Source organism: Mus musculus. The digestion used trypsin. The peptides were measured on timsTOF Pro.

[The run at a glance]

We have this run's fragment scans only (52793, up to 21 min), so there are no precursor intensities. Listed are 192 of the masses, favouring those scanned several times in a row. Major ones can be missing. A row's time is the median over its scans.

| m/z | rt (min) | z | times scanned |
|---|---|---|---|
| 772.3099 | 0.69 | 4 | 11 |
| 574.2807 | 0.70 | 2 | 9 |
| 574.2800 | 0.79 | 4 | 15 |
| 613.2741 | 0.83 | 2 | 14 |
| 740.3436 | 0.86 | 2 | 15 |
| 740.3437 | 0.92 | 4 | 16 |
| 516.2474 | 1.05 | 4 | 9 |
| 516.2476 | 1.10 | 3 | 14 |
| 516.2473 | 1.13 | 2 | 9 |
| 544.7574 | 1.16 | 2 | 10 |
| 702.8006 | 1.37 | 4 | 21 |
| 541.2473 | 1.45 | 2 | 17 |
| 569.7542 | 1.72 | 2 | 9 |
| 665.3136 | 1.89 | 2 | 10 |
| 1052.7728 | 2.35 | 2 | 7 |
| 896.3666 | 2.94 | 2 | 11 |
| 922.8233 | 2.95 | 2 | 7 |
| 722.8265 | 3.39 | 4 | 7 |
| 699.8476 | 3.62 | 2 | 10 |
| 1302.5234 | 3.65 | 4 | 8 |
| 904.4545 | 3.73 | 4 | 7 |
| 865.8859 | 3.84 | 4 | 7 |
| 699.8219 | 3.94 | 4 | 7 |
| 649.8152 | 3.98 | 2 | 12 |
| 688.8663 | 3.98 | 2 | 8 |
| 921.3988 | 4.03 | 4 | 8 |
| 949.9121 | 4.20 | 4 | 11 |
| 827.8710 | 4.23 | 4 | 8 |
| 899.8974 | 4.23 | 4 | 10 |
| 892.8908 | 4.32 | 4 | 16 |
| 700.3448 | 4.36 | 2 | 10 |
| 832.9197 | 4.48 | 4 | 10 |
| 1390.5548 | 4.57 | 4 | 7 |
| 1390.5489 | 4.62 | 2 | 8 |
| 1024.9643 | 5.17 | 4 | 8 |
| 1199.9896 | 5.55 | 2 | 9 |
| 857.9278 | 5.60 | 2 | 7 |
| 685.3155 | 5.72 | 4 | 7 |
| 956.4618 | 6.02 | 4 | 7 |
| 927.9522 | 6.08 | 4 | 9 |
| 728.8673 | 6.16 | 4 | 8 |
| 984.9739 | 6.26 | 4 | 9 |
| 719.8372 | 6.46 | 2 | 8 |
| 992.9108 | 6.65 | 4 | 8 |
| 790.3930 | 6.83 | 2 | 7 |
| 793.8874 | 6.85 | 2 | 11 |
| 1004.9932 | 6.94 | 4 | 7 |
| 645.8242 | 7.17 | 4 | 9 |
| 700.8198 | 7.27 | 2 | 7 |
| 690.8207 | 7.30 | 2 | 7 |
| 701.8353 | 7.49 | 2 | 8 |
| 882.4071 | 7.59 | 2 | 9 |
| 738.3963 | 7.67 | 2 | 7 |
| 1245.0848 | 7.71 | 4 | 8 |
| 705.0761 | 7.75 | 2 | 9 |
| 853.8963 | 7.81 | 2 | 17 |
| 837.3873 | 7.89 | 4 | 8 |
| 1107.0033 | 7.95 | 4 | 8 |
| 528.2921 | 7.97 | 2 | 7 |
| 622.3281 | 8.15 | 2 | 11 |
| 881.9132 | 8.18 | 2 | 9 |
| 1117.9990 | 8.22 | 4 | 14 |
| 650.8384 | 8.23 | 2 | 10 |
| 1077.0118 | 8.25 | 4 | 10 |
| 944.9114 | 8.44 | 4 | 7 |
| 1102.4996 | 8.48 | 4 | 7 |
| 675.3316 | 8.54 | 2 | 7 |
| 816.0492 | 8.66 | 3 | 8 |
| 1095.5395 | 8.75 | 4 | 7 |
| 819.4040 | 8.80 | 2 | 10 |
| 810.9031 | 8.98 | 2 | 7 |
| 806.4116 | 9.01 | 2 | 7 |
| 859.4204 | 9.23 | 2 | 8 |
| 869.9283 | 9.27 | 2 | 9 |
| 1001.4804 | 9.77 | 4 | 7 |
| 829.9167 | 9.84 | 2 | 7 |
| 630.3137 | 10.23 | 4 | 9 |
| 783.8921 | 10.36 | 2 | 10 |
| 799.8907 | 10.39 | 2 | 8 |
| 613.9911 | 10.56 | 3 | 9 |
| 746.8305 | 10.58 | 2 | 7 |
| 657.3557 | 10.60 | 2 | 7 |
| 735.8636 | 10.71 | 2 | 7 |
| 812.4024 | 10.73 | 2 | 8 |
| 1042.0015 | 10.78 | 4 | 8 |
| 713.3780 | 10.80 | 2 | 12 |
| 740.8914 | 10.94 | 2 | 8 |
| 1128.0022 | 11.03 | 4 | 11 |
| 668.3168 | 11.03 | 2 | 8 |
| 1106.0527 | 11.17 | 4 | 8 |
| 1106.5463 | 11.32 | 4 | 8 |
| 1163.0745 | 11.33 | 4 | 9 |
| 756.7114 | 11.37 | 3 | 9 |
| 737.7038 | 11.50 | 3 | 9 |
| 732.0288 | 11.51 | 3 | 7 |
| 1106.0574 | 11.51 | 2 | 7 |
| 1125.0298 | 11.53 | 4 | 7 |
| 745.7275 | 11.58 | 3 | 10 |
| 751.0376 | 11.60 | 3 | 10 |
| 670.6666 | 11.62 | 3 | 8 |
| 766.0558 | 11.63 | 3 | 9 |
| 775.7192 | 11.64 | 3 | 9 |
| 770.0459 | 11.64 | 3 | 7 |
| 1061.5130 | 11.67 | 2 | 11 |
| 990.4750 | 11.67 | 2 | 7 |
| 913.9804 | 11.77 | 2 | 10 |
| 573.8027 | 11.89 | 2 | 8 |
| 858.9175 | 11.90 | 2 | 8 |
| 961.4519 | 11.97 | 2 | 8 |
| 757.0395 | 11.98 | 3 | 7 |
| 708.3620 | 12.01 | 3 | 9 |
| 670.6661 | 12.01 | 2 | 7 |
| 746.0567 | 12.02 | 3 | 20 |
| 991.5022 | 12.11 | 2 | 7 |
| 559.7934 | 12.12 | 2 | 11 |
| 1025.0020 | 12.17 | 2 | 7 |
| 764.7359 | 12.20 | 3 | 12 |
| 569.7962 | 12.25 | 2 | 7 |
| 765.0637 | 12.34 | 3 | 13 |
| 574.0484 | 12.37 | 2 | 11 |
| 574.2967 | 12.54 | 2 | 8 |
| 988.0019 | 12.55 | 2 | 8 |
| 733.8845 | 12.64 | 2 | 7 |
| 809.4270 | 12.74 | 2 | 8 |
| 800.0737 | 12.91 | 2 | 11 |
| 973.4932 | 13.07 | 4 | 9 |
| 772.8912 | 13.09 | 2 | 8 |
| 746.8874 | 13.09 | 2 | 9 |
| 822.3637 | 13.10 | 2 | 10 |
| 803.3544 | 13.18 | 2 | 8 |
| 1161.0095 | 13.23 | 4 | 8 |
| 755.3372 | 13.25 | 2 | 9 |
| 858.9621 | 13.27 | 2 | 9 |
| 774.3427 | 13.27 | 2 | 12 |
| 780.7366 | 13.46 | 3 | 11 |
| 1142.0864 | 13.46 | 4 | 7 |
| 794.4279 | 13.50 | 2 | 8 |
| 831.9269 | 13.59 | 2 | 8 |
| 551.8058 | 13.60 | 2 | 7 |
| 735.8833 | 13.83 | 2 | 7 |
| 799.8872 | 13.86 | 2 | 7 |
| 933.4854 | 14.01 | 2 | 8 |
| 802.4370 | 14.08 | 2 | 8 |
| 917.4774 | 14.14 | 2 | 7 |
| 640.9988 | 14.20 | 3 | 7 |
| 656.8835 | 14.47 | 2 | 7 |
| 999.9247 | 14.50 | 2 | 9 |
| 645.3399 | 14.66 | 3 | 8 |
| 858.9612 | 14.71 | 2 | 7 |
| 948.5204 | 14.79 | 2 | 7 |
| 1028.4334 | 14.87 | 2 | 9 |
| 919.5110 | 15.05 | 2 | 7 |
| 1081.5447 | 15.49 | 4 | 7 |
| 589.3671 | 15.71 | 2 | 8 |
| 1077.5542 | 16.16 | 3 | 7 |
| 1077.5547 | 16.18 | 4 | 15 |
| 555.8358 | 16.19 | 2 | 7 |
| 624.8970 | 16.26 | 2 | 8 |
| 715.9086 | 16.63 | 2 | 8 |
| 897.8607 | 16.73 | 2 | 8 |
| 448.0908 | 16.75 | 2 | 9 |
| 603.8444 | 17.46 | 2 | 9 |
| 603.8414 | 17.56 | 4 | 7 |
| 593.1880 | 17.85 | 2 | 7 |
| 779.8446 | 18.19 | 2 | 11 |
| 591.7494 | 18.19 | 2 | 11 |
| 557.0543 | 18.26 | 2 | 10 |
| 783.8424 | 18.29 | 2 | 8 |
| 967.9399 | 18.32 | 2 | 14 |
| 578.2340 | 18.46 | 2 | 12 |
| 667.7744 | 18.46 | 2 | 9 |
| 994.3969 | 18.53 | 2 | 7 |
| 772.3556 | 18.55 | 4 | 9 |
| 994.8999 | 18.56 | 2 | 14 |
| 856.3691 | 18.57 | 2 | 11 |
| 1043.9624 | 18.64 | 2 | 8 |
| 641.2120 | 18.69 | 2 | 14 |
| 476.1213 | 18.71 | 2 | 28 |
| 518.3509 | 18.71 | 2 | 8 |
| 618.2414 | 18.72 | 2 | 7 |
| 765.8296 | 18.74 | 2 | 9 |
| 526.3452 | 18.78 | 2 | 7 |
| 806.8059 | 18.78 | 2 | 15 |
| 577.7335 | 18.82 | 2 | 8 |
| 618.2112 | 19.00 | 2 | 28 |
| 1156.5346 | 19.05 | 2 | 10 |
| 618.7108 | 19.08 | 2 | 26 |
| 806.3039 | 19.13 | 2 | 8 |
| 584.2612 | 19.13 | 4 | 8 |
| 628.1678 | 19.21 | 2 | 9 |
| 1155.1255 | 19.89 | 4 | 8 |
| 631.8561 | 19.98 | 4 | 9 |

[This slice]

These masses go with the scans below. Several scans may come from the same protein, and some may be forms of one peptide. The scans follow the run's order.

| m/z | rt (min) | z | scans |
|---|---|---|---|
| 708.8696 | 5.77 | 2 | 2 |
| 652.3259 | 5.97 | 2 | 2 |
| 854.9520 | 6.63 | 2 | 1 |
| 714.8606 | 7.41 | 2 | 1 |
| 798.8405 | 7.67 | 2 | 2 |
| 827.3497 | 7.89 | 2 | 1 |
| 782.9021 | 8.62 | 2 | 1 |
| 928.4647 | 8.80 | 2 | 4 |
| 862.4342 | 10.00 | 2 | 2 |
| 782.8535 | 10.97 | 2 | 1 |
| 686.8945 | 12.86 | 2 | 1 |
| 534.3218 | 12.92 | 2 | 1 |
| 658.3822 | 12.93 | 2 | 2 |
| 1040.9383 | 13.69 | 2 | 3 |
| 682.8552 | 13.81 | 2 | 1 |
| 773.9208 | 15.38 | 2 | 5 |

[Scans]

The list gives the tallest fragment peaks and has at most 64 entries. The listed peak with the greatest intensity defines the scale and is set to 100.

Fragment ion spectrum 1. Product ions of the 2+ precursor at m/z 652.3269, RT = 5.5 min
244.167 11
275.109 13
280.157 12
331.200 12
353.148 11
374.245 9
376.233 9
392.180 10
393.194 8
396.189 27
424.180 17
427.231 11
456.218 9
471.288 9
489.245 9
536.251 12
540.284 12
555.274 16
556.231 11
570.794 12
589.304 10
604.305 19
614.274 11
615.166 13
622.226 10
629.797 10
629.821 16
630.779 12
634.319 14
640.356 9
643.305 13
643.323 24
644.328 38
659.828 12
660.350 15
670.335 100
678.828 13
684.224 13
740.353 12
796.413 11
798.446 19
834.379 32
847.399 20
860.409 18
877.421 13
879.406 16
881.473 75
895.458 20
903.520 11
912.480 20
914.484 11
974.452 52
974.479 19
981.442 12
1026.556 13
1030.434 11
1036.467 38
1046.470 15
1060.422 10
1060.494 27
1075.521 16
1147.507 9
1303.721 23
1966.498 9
Top hit: YDLNKPEAEPK
Certainty: high
Marked peaks: 244.167 is y2; 392.180 is b3; 555.274 is y5-18; 570.794 is y10^2+; 634.319 is b5; 643.323 is precursor-18^2+; 670.335 is y6; 798.446 is y7; 860.409 is b7; 895.458 is y8-17; 912.480 is y8; 1060.494 is b9

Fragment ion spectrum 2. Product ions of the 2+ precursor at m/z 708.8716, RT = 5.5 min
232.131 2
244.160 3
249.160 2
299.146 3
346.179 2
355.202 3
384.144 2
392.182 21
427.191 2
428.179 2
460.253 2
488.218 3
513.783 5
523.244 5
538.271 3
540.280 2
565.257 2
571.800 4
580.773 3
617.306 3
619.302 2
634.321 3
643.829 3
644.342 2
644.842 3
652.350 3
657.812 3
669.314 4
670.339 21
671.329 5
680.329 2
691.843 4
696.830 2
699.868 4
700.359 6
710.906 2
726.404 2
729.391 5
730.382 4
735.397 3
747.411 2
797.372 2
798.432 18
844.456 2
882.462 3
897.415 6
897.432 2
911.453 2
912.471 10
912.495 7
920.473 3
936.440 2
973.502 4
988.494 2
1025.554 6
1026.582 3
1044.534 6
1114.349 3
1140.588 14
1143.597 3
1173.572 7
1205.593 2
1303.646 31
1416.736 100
Compared with scan 1, this peptide measures about 113.09 Da heavier. Shared peaks include that scan's y6, y7 and y8. Shifted by that mass: scan 1's b5 to 747.411 (b6 here), b7 to 973.502 (b8 here), b9 to 1173.572 (b10 here).
Top hit: IYDLNKPEAEPK
Certainty: high
Marked peaks: 249.160 is a2; 355.202 is y3-18; 392.182 is b3; 619.302 is b5; 670.339 is y6; 699.868 is precursor-18^2+; 700.359 is precursor-17^2+; 729.391 is b6-18; 730.382 is b6-17; 747.411 is b6; 798.432 is y7; 844.456 is b7; 912.471 is y8; 973.502 is b8; 1025.554 is y9; 1044.534 is b9; 1140.588 is y10; 1173.572 is b10; 1303.646 is y11; 1416.736 is precursor

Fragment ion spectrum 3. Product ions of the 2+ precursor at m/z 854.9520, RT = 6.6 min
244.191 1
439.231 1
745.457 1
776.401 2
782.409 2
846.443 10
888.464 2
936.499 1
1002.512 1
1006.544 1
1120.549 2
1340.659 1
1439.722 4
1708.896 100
Top hit: [Carbamidomethyl]-VIVSNHNLADTVQNK
Certainty: low
Marked peaks: 846.443 is precursor-17^2+; 888.464 is y8; 1002.512 is y9; 1340.659 is y12; 1439.722 is y13; 1708.896 is precursor

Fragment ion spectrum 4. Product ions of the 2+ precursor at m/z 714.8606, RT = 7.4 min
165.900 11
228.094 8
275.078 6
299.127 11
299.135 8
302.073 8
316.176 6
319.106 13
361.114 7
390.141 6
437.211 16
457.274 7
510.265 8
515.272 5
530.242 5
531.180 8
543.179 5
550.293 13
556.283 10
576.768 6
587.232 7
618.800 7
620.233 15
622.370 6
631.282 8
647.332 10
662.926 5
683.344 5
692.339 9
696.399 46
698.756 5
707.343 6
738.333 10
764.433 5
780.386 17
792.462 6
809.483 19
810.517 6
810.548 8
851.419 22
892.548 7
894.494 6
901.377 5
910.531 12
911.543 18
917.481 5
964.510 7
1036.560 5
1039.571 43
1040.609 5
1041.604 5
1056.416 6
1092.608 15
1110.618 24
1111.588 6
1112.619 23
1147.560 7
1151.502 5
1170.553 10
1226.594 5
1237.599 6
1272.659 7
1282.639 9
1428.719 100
Top hit: [Carbamidomethyl]-TC[Carbamidomethyl]AETLGEHIIK
Certainty: very low
Marked peaks: 319.106 is b2; 361.114 is int C[Carbamidomethyl]AE; 390.141 is b3; 437.211 is int LGEH; 620.233 is b5; 696.399 is y6; 792.462 is y7-17; 809.483 is y7; 901.377 is b8-18; 910.531 is y8; 1039.571 is y9; 1092.608 is y10-18; 1110.618 is y10; 1151.502 is b10-18

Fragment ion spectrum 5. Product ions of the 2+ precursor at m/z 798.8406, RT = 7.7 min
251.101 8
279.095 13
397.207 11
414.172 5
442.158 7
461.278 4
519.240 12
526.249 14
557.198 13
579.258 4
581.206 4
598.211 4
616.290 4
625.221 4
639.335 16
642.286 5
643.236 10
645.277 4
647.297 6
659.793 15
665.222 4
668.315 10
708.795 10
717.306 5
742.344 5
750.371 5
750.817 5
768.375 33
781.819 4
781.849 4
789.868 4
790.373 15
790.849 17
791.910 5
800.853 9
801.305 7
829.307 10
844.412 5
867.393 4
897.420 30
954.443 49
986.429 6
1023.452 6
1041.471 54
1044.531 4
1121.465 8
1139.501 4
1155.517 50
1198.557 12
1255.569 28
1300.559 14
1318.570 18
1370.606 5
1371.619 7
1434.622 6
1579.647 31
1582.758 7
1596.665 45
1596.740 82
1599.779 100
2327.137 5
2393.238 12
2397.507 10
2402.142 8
Top hit: YDYNSGEELESYK
Certainty: high
Marked peaks: 251.101 is a2; 279.095 is b2; 397.207 is y3; 414.172 is a3; 442.158 is b3; 526.249 is y4; 625.221 is b5-18; 639.335 is y5; 643.236 is b5; 659.793 is y11^2+; 708.795 is y12-17^2+; 717.306 is y12^2+; 750.371 is y6-18; 768.375 is y6; 801.305 is a7; 829.307 is b7; 897.420 is y7; 954.443 is y8; 1023.452 is y9-18; 1041.471 is y9; 1155.517 is y10; 1300.559 is y11-18; 1318.570 is y11; 1596.665 is precursor

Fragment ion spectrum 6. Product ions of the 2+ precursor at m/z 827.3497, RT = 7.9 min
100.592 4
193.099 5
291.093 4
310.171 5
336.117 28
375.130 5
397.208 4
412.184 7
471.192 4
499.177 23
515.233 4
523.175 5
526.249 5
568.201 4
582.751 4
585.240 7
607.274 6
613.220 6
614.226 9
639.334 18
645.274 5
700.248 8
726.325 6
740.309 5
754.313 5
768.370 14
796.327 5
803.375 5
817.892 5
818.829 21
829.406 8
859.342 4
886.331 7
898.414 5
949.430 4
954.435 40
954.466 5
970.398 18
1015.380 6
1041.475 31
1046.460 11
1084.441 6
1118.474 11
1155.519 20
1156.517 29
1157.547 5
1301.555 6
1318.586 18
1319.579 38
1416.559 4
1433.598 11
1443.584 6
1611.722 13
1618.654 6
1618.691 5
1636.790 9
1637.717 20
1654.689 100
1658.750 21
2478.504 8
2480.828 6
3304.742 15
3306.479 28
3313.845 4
Relative to scan 5, this peptide measures about 57.02 Da heavier. Recurring here: scan 5's y3, y4, y5, y6, y8, y9, y10 and y11. Moved by the same mass: that scan's b2 to 336.117, b3 to 499.177, b5 to 700.248, b7 to 886.331.
Top hit: [Carbamidomethyl]-YDYNSGEELESYK
Certainty: fairly high
Marked peaks: 193.099 is a1; 310.171 is y2; 336.117 is b2; 397.208 is y3; 471.192 is a3; 499.177 is b3; 526.249 is y4; 613.220 is b4; 639.334 is y5; 700.248 is b5; 768.370 is y6; 818.829 is precursor-17^2+; 886.331 is b7; 954.435 is y8; 1015.380 is b8; 1041.475 is y9; 1155.519 is y10; 1301.555 is y11-17; 1318.586 is y11; 1416.559 is y12-17; 1433.598 is y12

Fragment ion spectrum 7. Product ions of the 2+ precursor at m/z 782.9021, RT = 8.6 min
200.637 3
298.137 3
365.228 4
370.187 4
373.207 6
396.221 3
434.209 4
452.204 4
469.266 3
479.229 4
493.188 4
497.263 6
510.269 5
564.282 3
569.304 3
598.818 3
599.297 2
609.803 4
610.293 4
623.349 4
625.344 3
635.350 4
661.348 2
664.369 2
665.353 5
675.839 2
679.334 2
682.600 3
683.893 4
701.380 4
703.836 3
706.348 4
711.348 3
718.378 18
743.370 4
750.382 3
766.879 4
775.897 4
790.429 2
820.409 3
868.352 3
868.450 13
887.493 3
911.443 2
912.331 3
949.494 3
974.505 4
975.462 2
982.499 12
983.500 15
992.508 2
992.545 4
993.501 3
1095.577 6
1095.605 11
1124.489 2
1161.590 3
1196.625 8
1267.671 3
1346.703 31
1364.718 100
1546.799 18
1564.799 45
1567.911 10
Top hit: EAPATINSASLHPEK
Certainty: high
Marked peaks: 298.137 is b3; 373.207 is y3; 510.269 is y4; 598.818 is y11^2+; 623.349 is y5; 679.334 is b7-18; 718.378 is y14^2+; 868.450 is y8; 982.499 is y9; 1095.577 is y10; 1196.625 is y11; 1267.671 is y12; 1346.703 is y13-18; 1364.718 is y13; 1564.799 is precursor

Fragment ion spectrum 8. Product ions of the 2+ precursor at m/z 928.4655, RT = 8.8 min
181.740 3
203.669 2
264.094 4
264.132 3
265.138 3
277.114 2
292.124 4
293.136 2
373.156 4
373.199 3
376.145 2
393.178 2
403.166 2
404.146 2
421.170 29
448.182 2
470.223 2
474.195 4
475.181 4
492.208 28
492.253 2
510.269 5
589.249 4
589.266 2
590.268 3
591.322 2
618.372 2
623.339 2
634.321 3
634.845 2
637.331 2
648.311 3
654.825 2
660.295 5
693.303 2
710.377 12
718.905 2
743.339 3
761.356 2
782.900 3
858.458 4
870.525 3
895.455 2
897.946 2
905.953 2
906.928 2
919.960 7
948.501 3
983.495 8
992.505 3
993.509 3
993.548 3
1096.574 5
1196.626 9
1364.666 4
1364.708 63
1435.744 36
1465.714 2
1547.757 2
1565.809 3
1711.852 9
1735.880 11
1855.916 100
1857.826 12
Against scan 7, this peptide measures about 291.13 Da heavier. The peaks in common include that scan's y3, y4, y5, y11 and y13. Shifted by that mass: scan 7's b3 to 589.266 (b5 here).
Top hit: [Carbamidomethyl]-SFEAPATINSASLHPEK
Certainty: medium
Marked peaks: 264.132 is a2; 292.124 is b2; 373.199 is y3; 393.178 is a3; 403.166 is b3-18; 421.170 is b3; 474.195 is b4-18; 492.208 is b4; 492.253 is y4-18; 510.269 is y4; 589.266 is b5; 623.339 is y5; 634.321 is y12^2+; 660.295 is b6; 710.377 is y6; 743.339 is b7-18; 761.356 is b7; 782.900 is y15^2+; 919.960 is precursor-17^2+; 1196.626 is y11; 1364.708 is y13; 1435.744 is y14; 1465.714 is b14-18; 1547.757 is y15-17; 1711.852 is y16; 1855.916 is precursor

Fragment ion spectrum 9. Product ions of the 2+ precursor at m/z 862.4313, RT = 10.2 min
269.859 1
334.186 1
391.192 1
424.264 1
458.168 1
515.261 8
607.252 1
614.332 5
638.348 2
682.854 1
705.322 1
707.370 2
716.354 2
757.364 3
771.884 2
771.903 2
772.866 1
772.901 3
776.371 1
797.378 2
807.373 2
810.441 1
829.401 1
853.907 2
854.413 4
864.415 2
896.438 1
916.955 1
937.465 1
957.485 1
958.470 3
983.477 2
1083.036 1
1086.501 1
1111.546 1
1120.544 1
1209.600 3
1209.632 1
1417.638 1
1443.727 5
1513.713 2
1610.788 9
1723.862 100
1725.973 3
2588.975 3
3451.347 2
Top hit: IPVNDVEQTNVPHVY
Certainty: high
Marked peaks: 334.186 is int VPH; 424.264 is b4; 515.261 is y4; 614.332 is y5; 638.348 is b6; 757.364 is y13^2+; 771.903 is b14^2+; 797.378 is y14-17^2+; 853.907 is precursor-17^2+; 854.413 is precursor-17^2+ 13C; 957.485 is y8; 1086.501 is y9; 1209.600 is b11; 1443.727 is b13; 1513.713 is y13; 1610.788 is y14; 1723.862 is precursor

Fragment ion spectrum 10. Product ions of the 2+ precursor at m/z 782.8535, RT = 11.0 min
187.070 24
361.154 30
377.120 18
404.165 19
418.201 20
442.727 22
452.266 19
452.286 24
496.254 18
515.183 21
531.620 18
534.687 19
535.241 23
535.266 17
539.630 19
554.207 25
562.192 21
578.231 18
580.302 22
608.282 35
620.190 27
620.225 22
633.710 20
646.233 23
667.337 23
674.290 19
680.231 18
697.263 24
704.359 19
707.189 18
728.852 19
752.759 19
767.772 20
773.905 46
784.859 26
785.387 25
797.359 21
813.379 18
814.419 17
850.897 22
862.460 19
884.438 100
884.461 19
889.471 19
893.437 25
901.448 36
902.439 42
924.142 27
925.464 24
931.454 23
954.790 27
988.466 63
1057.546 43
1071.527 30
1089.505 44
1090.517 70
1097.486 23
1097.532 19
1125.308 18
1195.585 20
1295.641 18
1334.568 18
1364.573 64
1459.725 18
Top hit: SIC[Carbamidomethyl]DTSSFSEYIR
Certainty: high
Marked peaks: 361.154 is b3; 580.302 is y4; 667.337 is y5; 674.290 is y11-17^2+; 814.419 is y6; 901.448 is y7; 988.466 is y8; 1071.527 is y9-18; 1089.505 is y9; 1364.573 is y11

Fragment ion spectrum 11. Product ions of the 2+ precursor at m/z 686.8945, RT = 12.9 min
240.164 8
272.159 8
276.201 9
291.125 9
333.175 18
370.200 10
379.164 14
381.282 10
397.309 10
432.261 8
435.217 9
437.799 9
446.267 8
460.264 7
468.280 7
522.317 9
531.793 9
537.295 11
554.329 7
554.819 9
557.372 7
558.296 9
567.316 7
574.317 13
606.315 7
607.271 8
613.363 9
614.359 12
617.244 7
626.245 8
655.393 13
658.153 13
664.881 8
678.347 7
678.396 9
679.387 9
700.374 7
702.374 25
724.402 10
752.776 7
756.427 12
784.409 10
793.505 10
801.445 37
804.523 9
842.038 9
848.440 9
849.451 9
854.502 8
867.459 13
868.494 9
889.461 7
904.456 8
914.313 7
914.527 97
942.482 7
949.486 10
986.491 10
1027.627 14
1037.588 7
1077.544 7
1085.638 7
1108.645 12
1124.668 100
Top hit: FTPILVQQLE[Carbamidomethyl]K
Certainty: medium
Marked peaks: 333.175 is y2; 446.267 is y3; 554.329 is b5-18; 574.317 is y4; 613.363 is y10^2+; 702.374 is y5; 784.409 is y6-17; 801.445 is y6; 914.527 is y7; 1027.627 is y8; 1124.668 is y9

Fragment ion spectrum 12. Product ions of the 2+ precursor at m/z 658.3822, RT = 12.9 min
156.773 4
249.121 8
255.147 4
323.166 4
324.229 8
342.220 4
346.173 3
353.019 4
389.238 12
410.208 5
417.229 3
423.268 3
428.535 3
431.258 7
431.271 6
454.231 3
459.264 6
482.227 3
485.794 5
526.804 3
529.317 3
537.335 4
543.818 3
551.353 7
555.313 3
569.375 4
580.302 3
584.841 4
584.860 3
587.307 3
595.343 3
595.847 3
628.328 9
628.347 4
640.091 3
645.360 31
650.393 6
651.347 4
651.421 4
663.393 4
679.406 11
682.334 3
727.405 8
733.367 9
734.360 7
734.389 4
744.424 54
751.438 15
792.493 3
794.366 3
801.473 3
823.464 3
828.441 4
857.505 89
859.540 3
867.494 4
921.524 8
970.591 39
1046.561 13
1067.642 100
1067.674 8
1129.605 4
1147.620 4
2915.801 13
Top hit: FTPILVQQLEK
Certainty: high
Marked peaks: 249.121 is b2; 324.229 is int PIL; 346.173 is b3; 389.238 is y3; 459.264 is b4; 485.794 is y8^2+; 551.353 is int PILVQ; 584.841 is y10^2+; 628.328 is y5-17; 645.360 is y5; 727.405 is y6-17; 744.424 is y6; 857.505 is y7; 970.591 is y8; 1067.642 is y9

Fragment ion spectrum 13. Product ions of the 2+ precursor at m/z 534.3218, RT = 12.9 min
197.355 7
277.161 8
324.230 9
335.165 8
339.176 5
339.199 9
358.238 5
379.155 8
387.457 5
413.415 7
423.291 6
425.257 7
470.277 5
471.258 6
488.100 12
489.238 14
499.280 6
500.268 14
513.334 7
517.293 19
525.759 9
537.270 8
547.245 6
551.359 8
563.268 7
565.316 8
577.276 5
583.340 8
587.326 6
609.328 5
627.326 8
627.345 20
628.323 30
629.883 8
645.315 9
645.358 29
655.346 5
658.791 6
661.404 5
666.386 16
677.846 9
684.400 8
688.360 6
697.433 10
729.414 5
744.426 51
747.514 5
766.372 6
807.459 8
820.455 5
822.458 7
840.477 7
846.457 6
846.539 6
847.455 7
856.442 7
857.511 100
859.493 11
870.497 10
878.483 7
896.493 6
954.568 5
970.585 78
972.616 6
Relative to scan 12, this peptide measures about 248.12 Da lighter. Shared peaks include that scan's y5, y6, y7 and y8.
Top hit: PILVQQLEK
Certainty: high
Marked peaks: 324.230 is b3; 423.291 is b4; 499.280 is y4-18; 500.268 is y4-17; 517.293 is y4; 551.359 is b5; 627.345 is y5-18; 628.323 is y5-17; 645.358 is y5; 661.404 is b6-18; 744.426 is y6; 840.477 is y7-17; 857.511 is y7; 970.585 is y8

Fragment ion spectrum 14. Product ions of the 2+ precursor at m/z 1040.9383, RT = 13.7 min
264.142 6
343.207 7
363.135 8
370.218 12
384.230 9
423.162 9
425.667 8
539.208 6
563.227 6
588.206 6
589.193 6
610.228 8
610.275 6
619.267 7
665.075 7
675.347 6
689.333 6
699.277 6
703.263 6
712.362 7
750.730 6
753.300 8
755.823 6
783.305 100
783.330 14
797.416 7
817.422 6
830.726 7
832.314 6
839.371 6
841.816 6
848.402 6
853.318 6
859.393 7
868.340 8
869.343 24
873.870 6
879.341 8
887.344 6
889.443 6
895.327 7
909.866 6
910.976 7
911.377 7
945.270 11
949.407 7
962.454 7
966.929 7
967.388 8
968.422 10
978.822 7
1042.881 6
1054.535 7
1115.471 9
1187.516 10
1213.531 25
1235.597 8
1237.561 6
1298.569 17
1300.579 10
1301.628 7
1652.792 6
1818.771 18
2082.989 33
Top hit: HDQEC[Carbamidomethyl]LPSFVTTENC[Carbamidomethyl]PF
Certainty: low
Marked peaks: 363.135 is b3-18; 423.162 is y3; 783.305 is b6; 868.340 is y7; 909.866 is b15^2+; 949.407 is y8-18; 967.388 is b8; 1213.531 is b10; 1298.569 is y11; 1818.771 is b15

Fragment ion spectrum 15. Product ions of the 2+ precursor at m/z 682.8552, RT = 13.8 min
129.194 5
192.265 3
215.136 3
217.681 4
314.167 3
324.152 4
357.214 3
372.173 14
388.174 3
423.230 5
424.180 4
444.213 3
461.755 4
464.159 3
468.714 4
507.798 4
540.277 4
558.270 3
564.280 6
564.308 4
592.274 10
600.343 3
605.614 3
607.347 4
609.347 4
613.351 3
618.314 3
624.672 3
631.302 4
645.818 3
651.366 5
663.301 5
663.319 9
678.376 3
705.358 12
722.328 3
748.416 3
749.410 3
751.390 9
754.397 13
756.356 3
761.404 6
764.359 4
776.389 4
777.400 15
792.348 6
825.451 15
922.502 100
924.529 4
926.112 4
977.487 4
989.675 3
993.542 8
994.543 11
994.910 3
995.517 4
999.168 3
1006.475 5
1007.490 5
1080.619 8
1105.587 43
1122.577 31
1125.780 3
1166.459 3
Top hit: LEEAPAFFELAK
Certainty: fairly high
Marked peaks: 215.136 is a2; 372.173 is b3; 461.755 is y8^2+; 540.277 is b5; 592.274 is int PAFFE; 607.347 is y5; 705.358 is int PAFFEL; 825.451 is y7; 922.502 is y8; 993.542 is y9; 1122.577 is y10

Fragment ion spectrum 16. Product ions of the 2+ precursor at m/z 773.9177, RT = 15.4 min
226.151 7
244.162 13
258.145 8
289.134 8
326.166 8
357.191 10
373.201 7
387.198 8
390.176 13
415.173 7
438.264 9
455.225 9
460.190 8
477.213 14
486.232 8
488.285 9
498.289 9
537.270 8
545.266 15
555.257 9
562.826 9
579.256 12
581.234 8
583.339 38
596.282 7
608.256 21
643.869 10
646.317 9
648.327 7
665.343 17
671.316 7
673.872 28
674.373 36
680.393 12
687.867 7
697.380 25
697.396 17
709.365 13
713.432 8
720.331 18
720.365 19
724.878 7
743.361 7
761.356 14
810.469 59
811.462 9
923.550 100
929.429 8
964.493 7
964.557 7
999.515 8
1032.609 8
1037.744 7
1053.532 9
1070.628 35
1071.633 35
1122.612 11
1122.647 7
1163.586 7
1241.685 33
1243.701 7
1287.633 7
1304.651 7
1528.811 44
Top hit: FSAGNFLINPLEPK
Certainty: high
Marked peaks: 244.162 is y2; 373.201 is y3; 390.176 is int AGNF; 460.190 is b5-17; 477.213 is b5; 488.285 is int NFLI; 583.339 is y5; 697.380 is y6; 720.331 is b7-17; 810.469 is y7; 923.550 is y8; 964.493 is b9; 1070.628 is y9; 1071.633 is y9 13C; 1241.685 is y11

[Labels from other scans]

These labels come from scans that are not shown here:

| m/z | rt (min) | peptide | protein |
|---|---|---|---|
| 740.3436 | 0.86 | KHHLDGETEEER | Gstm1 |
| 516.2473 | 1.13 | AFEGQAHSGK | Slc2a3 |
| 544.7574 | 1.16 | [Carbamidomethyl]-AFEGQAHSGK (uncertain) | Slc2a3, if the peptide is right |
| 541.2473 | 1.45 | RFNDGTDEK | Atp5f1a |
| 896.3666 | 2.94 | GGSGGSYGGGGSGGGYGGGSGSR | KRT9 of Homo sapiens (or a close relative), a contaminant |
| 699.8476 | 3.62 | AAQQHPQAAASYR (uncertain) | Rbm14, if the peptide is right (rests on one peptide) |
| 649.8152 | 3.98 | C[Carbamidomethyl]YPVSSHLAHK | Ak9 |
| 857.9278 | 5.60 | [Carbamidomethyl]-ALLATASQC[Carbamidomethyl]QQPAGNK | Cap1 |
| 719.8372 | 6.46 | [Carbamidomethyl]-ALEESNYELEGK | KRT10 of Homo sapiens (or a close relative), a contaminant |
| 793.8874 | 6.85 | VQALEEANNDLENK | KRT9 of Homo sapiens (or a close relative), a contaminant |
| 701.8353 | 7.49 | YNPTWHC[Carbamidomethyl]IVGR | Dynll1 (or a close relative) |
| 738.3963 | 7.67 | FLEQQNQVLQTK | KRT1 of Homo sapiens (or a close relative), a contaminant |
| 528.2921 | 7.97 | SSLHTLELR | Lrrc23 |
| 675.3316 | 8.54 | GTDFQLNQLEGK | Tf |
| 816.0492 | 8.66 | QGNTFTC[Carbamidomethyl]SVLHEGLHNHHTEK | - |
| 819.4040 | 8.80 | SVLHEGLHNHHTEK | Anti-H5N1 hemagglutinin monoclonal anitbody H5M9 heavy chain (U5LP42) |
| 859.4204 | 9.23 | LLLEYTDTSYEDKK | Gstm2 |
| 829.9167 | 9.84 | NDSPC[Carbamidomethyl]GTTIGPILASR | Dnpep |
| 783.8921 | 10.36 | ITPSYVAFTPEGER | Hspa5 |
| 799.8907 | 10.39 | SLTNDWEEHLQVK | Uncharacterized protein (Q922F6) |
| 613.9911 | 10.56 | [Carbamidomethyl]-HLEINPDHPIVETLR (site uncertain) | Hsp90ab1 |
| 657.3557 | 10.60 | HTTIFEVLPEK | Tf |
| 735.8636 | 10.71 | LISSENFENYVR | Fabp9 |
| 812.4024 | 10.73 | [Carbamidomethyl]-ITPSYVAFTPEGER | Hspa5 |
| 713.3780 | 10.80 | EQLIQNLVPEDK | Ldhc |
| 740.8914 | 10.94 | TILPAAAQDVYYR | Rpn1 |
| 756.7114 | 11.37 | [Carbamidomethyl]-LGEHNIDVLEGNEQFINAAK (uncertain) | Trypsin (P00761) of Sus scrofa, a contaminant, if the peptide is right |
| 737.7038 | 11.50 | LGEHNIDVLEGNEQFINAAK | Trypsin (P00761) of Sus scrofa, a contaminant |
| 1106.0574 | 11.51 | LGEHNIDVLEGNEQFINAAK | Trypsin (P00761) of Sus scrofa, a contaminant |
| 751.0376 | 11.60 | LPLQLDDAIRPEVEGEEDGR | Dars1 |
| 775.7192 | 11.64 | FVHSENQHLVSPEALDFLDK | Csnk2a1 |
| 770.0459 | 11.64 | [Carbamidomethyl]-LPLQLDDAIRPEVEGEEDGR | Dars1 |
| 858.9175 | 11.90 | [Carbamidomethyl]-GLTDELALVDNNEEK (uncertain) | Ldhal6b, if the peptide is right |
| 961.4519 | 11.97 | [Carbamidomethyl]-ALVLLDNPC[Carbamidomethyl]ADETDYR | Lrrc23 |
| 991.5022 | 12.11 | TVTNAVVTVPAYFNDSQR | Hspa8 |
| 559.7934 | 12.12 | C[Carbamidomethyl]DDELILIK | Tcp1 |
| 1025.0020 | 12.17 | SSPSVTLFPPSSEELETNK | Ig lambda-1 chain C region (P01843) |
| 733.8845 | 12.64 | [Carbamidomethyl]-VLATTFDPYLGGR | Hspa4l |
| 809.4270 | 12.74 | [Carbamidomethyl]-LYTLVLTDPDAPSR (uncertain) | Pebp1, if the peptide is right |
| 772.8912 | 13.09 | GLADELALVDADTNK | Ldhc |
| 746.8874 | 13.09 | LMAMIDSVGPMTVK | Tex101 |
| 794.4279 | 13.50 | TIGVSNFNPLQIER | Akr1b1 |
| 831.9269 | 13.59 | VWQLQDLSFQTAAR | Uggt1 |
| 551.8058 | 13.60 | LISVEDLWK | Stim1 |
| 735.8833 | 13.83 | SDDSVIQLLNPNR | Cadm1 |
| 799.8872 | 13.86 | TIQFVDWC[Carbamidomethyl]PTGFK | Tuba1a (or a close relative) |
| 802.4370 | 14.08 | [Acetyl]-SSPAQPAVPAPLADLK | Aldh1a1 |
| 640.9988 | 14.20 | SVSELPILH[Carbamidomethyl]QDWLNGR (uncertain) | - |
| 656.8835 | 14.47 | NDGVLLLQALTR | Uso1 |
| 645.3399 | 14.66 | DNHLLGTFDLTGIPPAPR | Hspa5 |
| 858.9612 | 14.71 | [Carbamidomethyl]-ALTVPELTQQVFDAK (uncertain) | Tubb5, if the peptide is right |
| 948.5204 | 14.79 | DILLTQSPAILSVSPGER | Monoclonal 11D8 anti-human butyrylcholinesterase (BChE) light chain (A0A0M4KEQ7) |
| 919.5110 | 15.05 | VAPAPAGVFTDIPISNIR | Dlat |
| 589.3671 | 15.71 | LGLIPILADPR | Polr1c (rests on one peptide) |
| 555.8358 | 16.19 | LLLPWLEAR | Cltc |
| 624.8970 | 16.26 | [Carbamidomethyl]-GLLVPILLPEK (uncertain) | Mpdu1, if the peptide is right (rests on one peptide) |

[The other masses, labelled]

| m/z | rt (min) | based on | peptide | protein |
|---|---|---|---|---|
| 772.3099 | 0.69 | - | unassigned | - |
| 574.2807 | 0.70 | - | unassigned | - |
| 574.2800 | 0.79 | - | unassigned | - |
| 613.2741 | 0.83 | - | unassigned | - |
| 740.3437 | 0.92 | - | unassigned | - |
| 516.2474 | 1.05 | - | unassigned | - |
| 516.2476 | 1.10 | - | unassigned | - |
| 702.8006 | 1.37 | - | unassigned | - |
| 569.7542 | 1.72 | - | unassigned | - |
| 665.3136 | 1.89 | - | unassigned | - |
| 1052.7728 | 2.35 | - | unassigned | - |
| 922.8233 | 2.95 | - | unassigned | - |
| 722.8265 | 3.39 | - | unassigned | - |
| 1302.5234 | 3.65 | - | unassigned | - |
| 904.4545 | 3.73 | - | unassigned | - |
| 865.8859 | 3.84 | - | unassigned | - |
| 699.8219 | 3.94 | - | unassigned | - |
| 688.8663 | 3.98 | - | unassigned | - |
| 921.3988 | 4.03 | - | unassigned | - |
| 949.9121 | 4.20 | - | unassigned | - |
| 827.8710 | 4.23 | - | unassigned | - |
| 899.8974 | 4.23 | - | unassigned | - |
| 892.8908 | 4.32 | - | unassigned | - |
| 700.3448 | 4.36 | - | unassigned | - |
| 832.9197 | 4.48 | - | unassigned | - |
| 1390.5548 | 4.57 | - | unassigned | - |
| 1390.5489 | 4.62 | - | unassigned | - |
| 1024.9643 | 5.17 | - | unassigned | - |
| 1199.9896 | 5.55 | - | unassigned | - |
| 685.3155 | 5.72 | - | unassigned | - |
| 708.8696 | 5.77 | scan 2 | IYDLNKPEAEPK | Strap |
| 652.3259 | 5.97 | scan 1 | YDLNKPEAEPK | Strap |
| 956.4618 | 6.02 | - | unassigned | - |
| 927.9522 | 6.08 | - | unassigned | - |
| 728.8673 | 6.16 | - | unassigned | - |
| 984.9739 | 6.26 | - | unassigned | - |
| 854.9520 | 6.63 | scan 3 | [Carbamidomethyl]-VIVSNHNLADTVQNK (only a guess) | Akap3, if the peptide is right |
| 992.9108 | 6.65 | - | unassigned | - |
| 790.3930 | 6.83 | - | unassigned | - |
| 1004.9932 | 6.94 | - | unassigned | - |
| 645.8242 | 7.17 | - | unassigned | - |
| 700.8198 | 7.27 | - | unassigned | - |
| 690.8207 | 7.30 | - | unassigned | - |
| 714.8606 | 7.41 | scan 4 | [Carbamidomethyl]-TC[Carbamidomethyl]AETLGEHIIK (only a guess) | Akap3, if the peptide is right |
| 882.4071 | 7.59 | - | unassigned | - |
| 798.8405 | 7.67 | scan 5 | YDYNSGEELESYK | Strap |
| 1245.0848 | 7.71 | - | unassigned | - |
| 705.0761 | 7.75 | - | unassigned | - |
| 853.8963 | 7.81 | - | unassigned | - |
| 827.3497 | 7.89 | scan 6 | [Carbamidomethyl]-YDYNSGEELESYK | Strap |
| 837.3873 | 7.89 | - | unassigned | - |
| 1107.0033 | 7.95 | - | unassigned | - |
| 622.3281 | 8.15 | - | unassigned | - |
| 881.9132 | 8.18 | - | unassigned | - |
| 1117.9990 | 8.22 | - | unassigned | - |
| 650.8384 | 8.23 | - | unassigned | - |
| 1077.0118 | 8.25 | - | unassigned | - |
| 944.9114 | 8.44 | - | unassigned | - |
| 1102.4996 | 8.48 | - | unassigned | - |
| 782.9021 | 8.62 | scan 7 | EAPATINSASLHPEK | Strap |
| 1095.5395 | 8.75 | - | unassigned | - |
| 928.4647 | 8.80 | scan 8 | [Carbamidomethyl]-SFEAPATINSASLHPEK (uncertain) | Strap, if the peptide is right |
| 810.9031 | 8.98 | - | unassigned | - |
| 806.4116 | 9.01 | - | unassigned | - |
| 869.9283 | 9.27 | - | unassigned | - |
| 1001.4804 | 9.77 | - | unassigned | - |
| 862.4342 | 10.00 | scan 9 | IPVNDVEQTNVPHVY | Txnrd3 |
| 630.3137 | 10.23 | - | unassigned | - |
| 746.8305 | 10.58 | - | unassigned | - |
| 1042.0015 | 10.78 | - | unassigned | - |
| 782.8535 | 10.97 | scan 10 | SIC[Carbamidomethyl]DTSSFSEYIR | Uba1y |
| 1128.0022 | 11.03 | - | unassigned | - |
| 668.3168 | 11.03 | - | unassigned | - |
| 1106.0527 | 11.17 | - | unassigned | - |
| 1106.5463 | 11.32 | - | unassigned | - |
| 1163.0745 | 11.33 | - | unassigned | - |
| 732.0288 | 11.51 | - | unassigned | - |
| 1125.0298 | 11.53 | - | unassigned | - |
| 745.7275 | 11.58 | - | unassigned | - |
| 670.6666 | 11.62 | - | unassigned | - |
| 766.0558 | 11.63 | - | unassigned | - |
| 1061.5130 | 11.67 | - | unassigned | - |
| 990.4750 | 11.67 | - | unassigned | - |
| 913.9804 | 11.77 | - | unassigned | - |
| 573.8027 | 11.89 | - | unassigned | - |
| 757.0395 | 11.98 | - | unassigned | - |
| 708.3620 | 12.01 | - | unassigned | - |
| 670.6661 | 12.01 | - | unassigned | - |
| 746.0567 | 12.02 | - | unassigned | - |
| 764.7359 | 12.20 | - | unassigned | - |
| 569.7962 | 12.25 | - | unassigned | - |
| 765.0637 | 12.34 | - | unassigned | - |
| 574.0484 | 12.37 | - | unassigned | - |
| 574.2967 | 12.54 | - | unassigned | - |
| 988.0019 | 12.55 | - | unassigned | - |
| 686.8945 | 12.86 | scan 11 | FTPILVQQLE[Carbamidomethyl]K (uncertain) | Txnrd3, if the peptide is right |
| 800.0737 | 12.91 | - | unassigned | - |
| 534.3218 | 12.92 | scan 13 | PILVQQLEK | Txnrd3 |
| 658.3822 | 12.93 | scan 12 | FTPILVQQLEK | Txnrd3 |
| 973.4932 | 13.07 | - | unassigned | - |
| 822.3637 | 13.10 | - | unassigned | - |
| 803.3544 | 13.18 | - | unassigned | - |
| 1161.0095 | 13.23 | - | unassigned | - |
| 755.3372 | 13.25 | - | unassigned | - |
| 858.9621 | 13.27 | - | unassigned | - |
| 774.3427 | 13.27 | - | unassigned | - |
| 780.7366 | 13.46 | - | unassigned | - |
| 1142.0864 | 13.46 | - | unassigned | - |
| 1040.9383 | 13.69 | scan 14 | HDQEC[Carbamidomethyl]LPSFVTTENC[Carbamidomethyl]PF (uncertain) | Lypd4, if the peptide is right |
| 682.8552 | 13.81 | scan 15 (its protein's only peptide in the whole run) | LEEAPAFFELAK | Ttc21a (rests on one peptide) |
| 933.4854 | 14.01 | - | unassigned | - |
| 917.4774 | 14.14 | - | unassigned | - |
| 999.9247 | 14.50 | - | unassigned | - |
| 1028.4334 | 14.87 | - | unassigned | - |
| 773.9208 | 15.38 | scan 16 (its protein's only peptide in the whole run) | FSAGNFLINPLEPK | Srpk1 (rests on one peptide) |
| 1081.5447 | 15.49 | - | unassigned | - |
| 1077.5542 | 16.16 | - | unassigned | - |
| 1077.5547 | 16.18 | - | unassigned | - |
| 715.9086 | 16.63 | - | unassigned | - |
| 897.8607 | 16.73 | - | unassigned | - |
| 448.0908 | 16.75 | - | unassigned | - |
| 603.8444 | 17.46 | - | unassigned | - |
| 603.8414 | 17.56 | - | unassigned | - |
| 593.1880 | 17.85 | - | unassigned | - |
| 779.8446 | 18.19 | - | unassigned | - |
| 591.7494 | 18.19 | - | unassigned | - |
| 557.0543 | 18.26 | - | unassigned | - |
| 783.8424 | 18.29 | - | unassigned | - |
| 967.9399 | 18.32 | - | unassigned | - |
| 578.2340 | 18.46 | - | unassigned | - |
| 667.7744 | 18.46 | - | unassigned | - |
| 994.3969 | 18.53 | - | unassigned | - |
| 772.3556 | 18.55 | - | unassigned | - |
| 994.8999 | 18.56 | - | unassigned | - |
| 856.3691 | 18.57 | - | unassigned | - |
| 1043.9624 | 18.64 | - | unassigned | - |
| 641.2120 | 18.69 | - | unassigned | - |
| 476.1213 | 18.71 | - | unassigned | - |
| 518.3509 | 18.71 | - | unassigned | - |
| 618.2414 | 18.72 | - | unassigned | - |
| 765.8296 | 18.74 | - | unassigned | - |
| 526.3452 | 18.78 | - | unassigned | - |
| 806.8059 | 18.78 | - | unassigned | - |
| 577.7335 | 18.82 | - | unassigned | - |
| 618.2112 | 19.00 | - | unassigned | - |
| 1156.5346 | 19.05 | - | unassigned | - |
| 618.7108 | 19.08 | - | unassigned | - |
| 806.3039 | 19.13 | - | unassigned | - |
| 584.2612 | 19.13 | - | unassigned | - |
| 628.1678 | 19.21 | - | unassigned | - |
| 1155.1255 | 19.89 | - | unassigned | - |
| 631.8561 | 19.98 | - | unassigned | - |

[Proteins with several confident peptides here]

- Scans 1, 2, 5, 6 and 7: 4 peptides of Serine-threonine kinase receptor-associated protein (Strap, Q9Z1Z2). These scans cover residues 126-137, 221-235 and 250-262 of its 350 residues. Scan 8 may belong here too.
- Scans 9, 12 and 13: 3 peptides of Thioredoxin reductase 3 (Txnrd3, Q99MD6). These scans cover residues 404-414 and 469-483 of its 652 residues. Scan 11 may belong here too.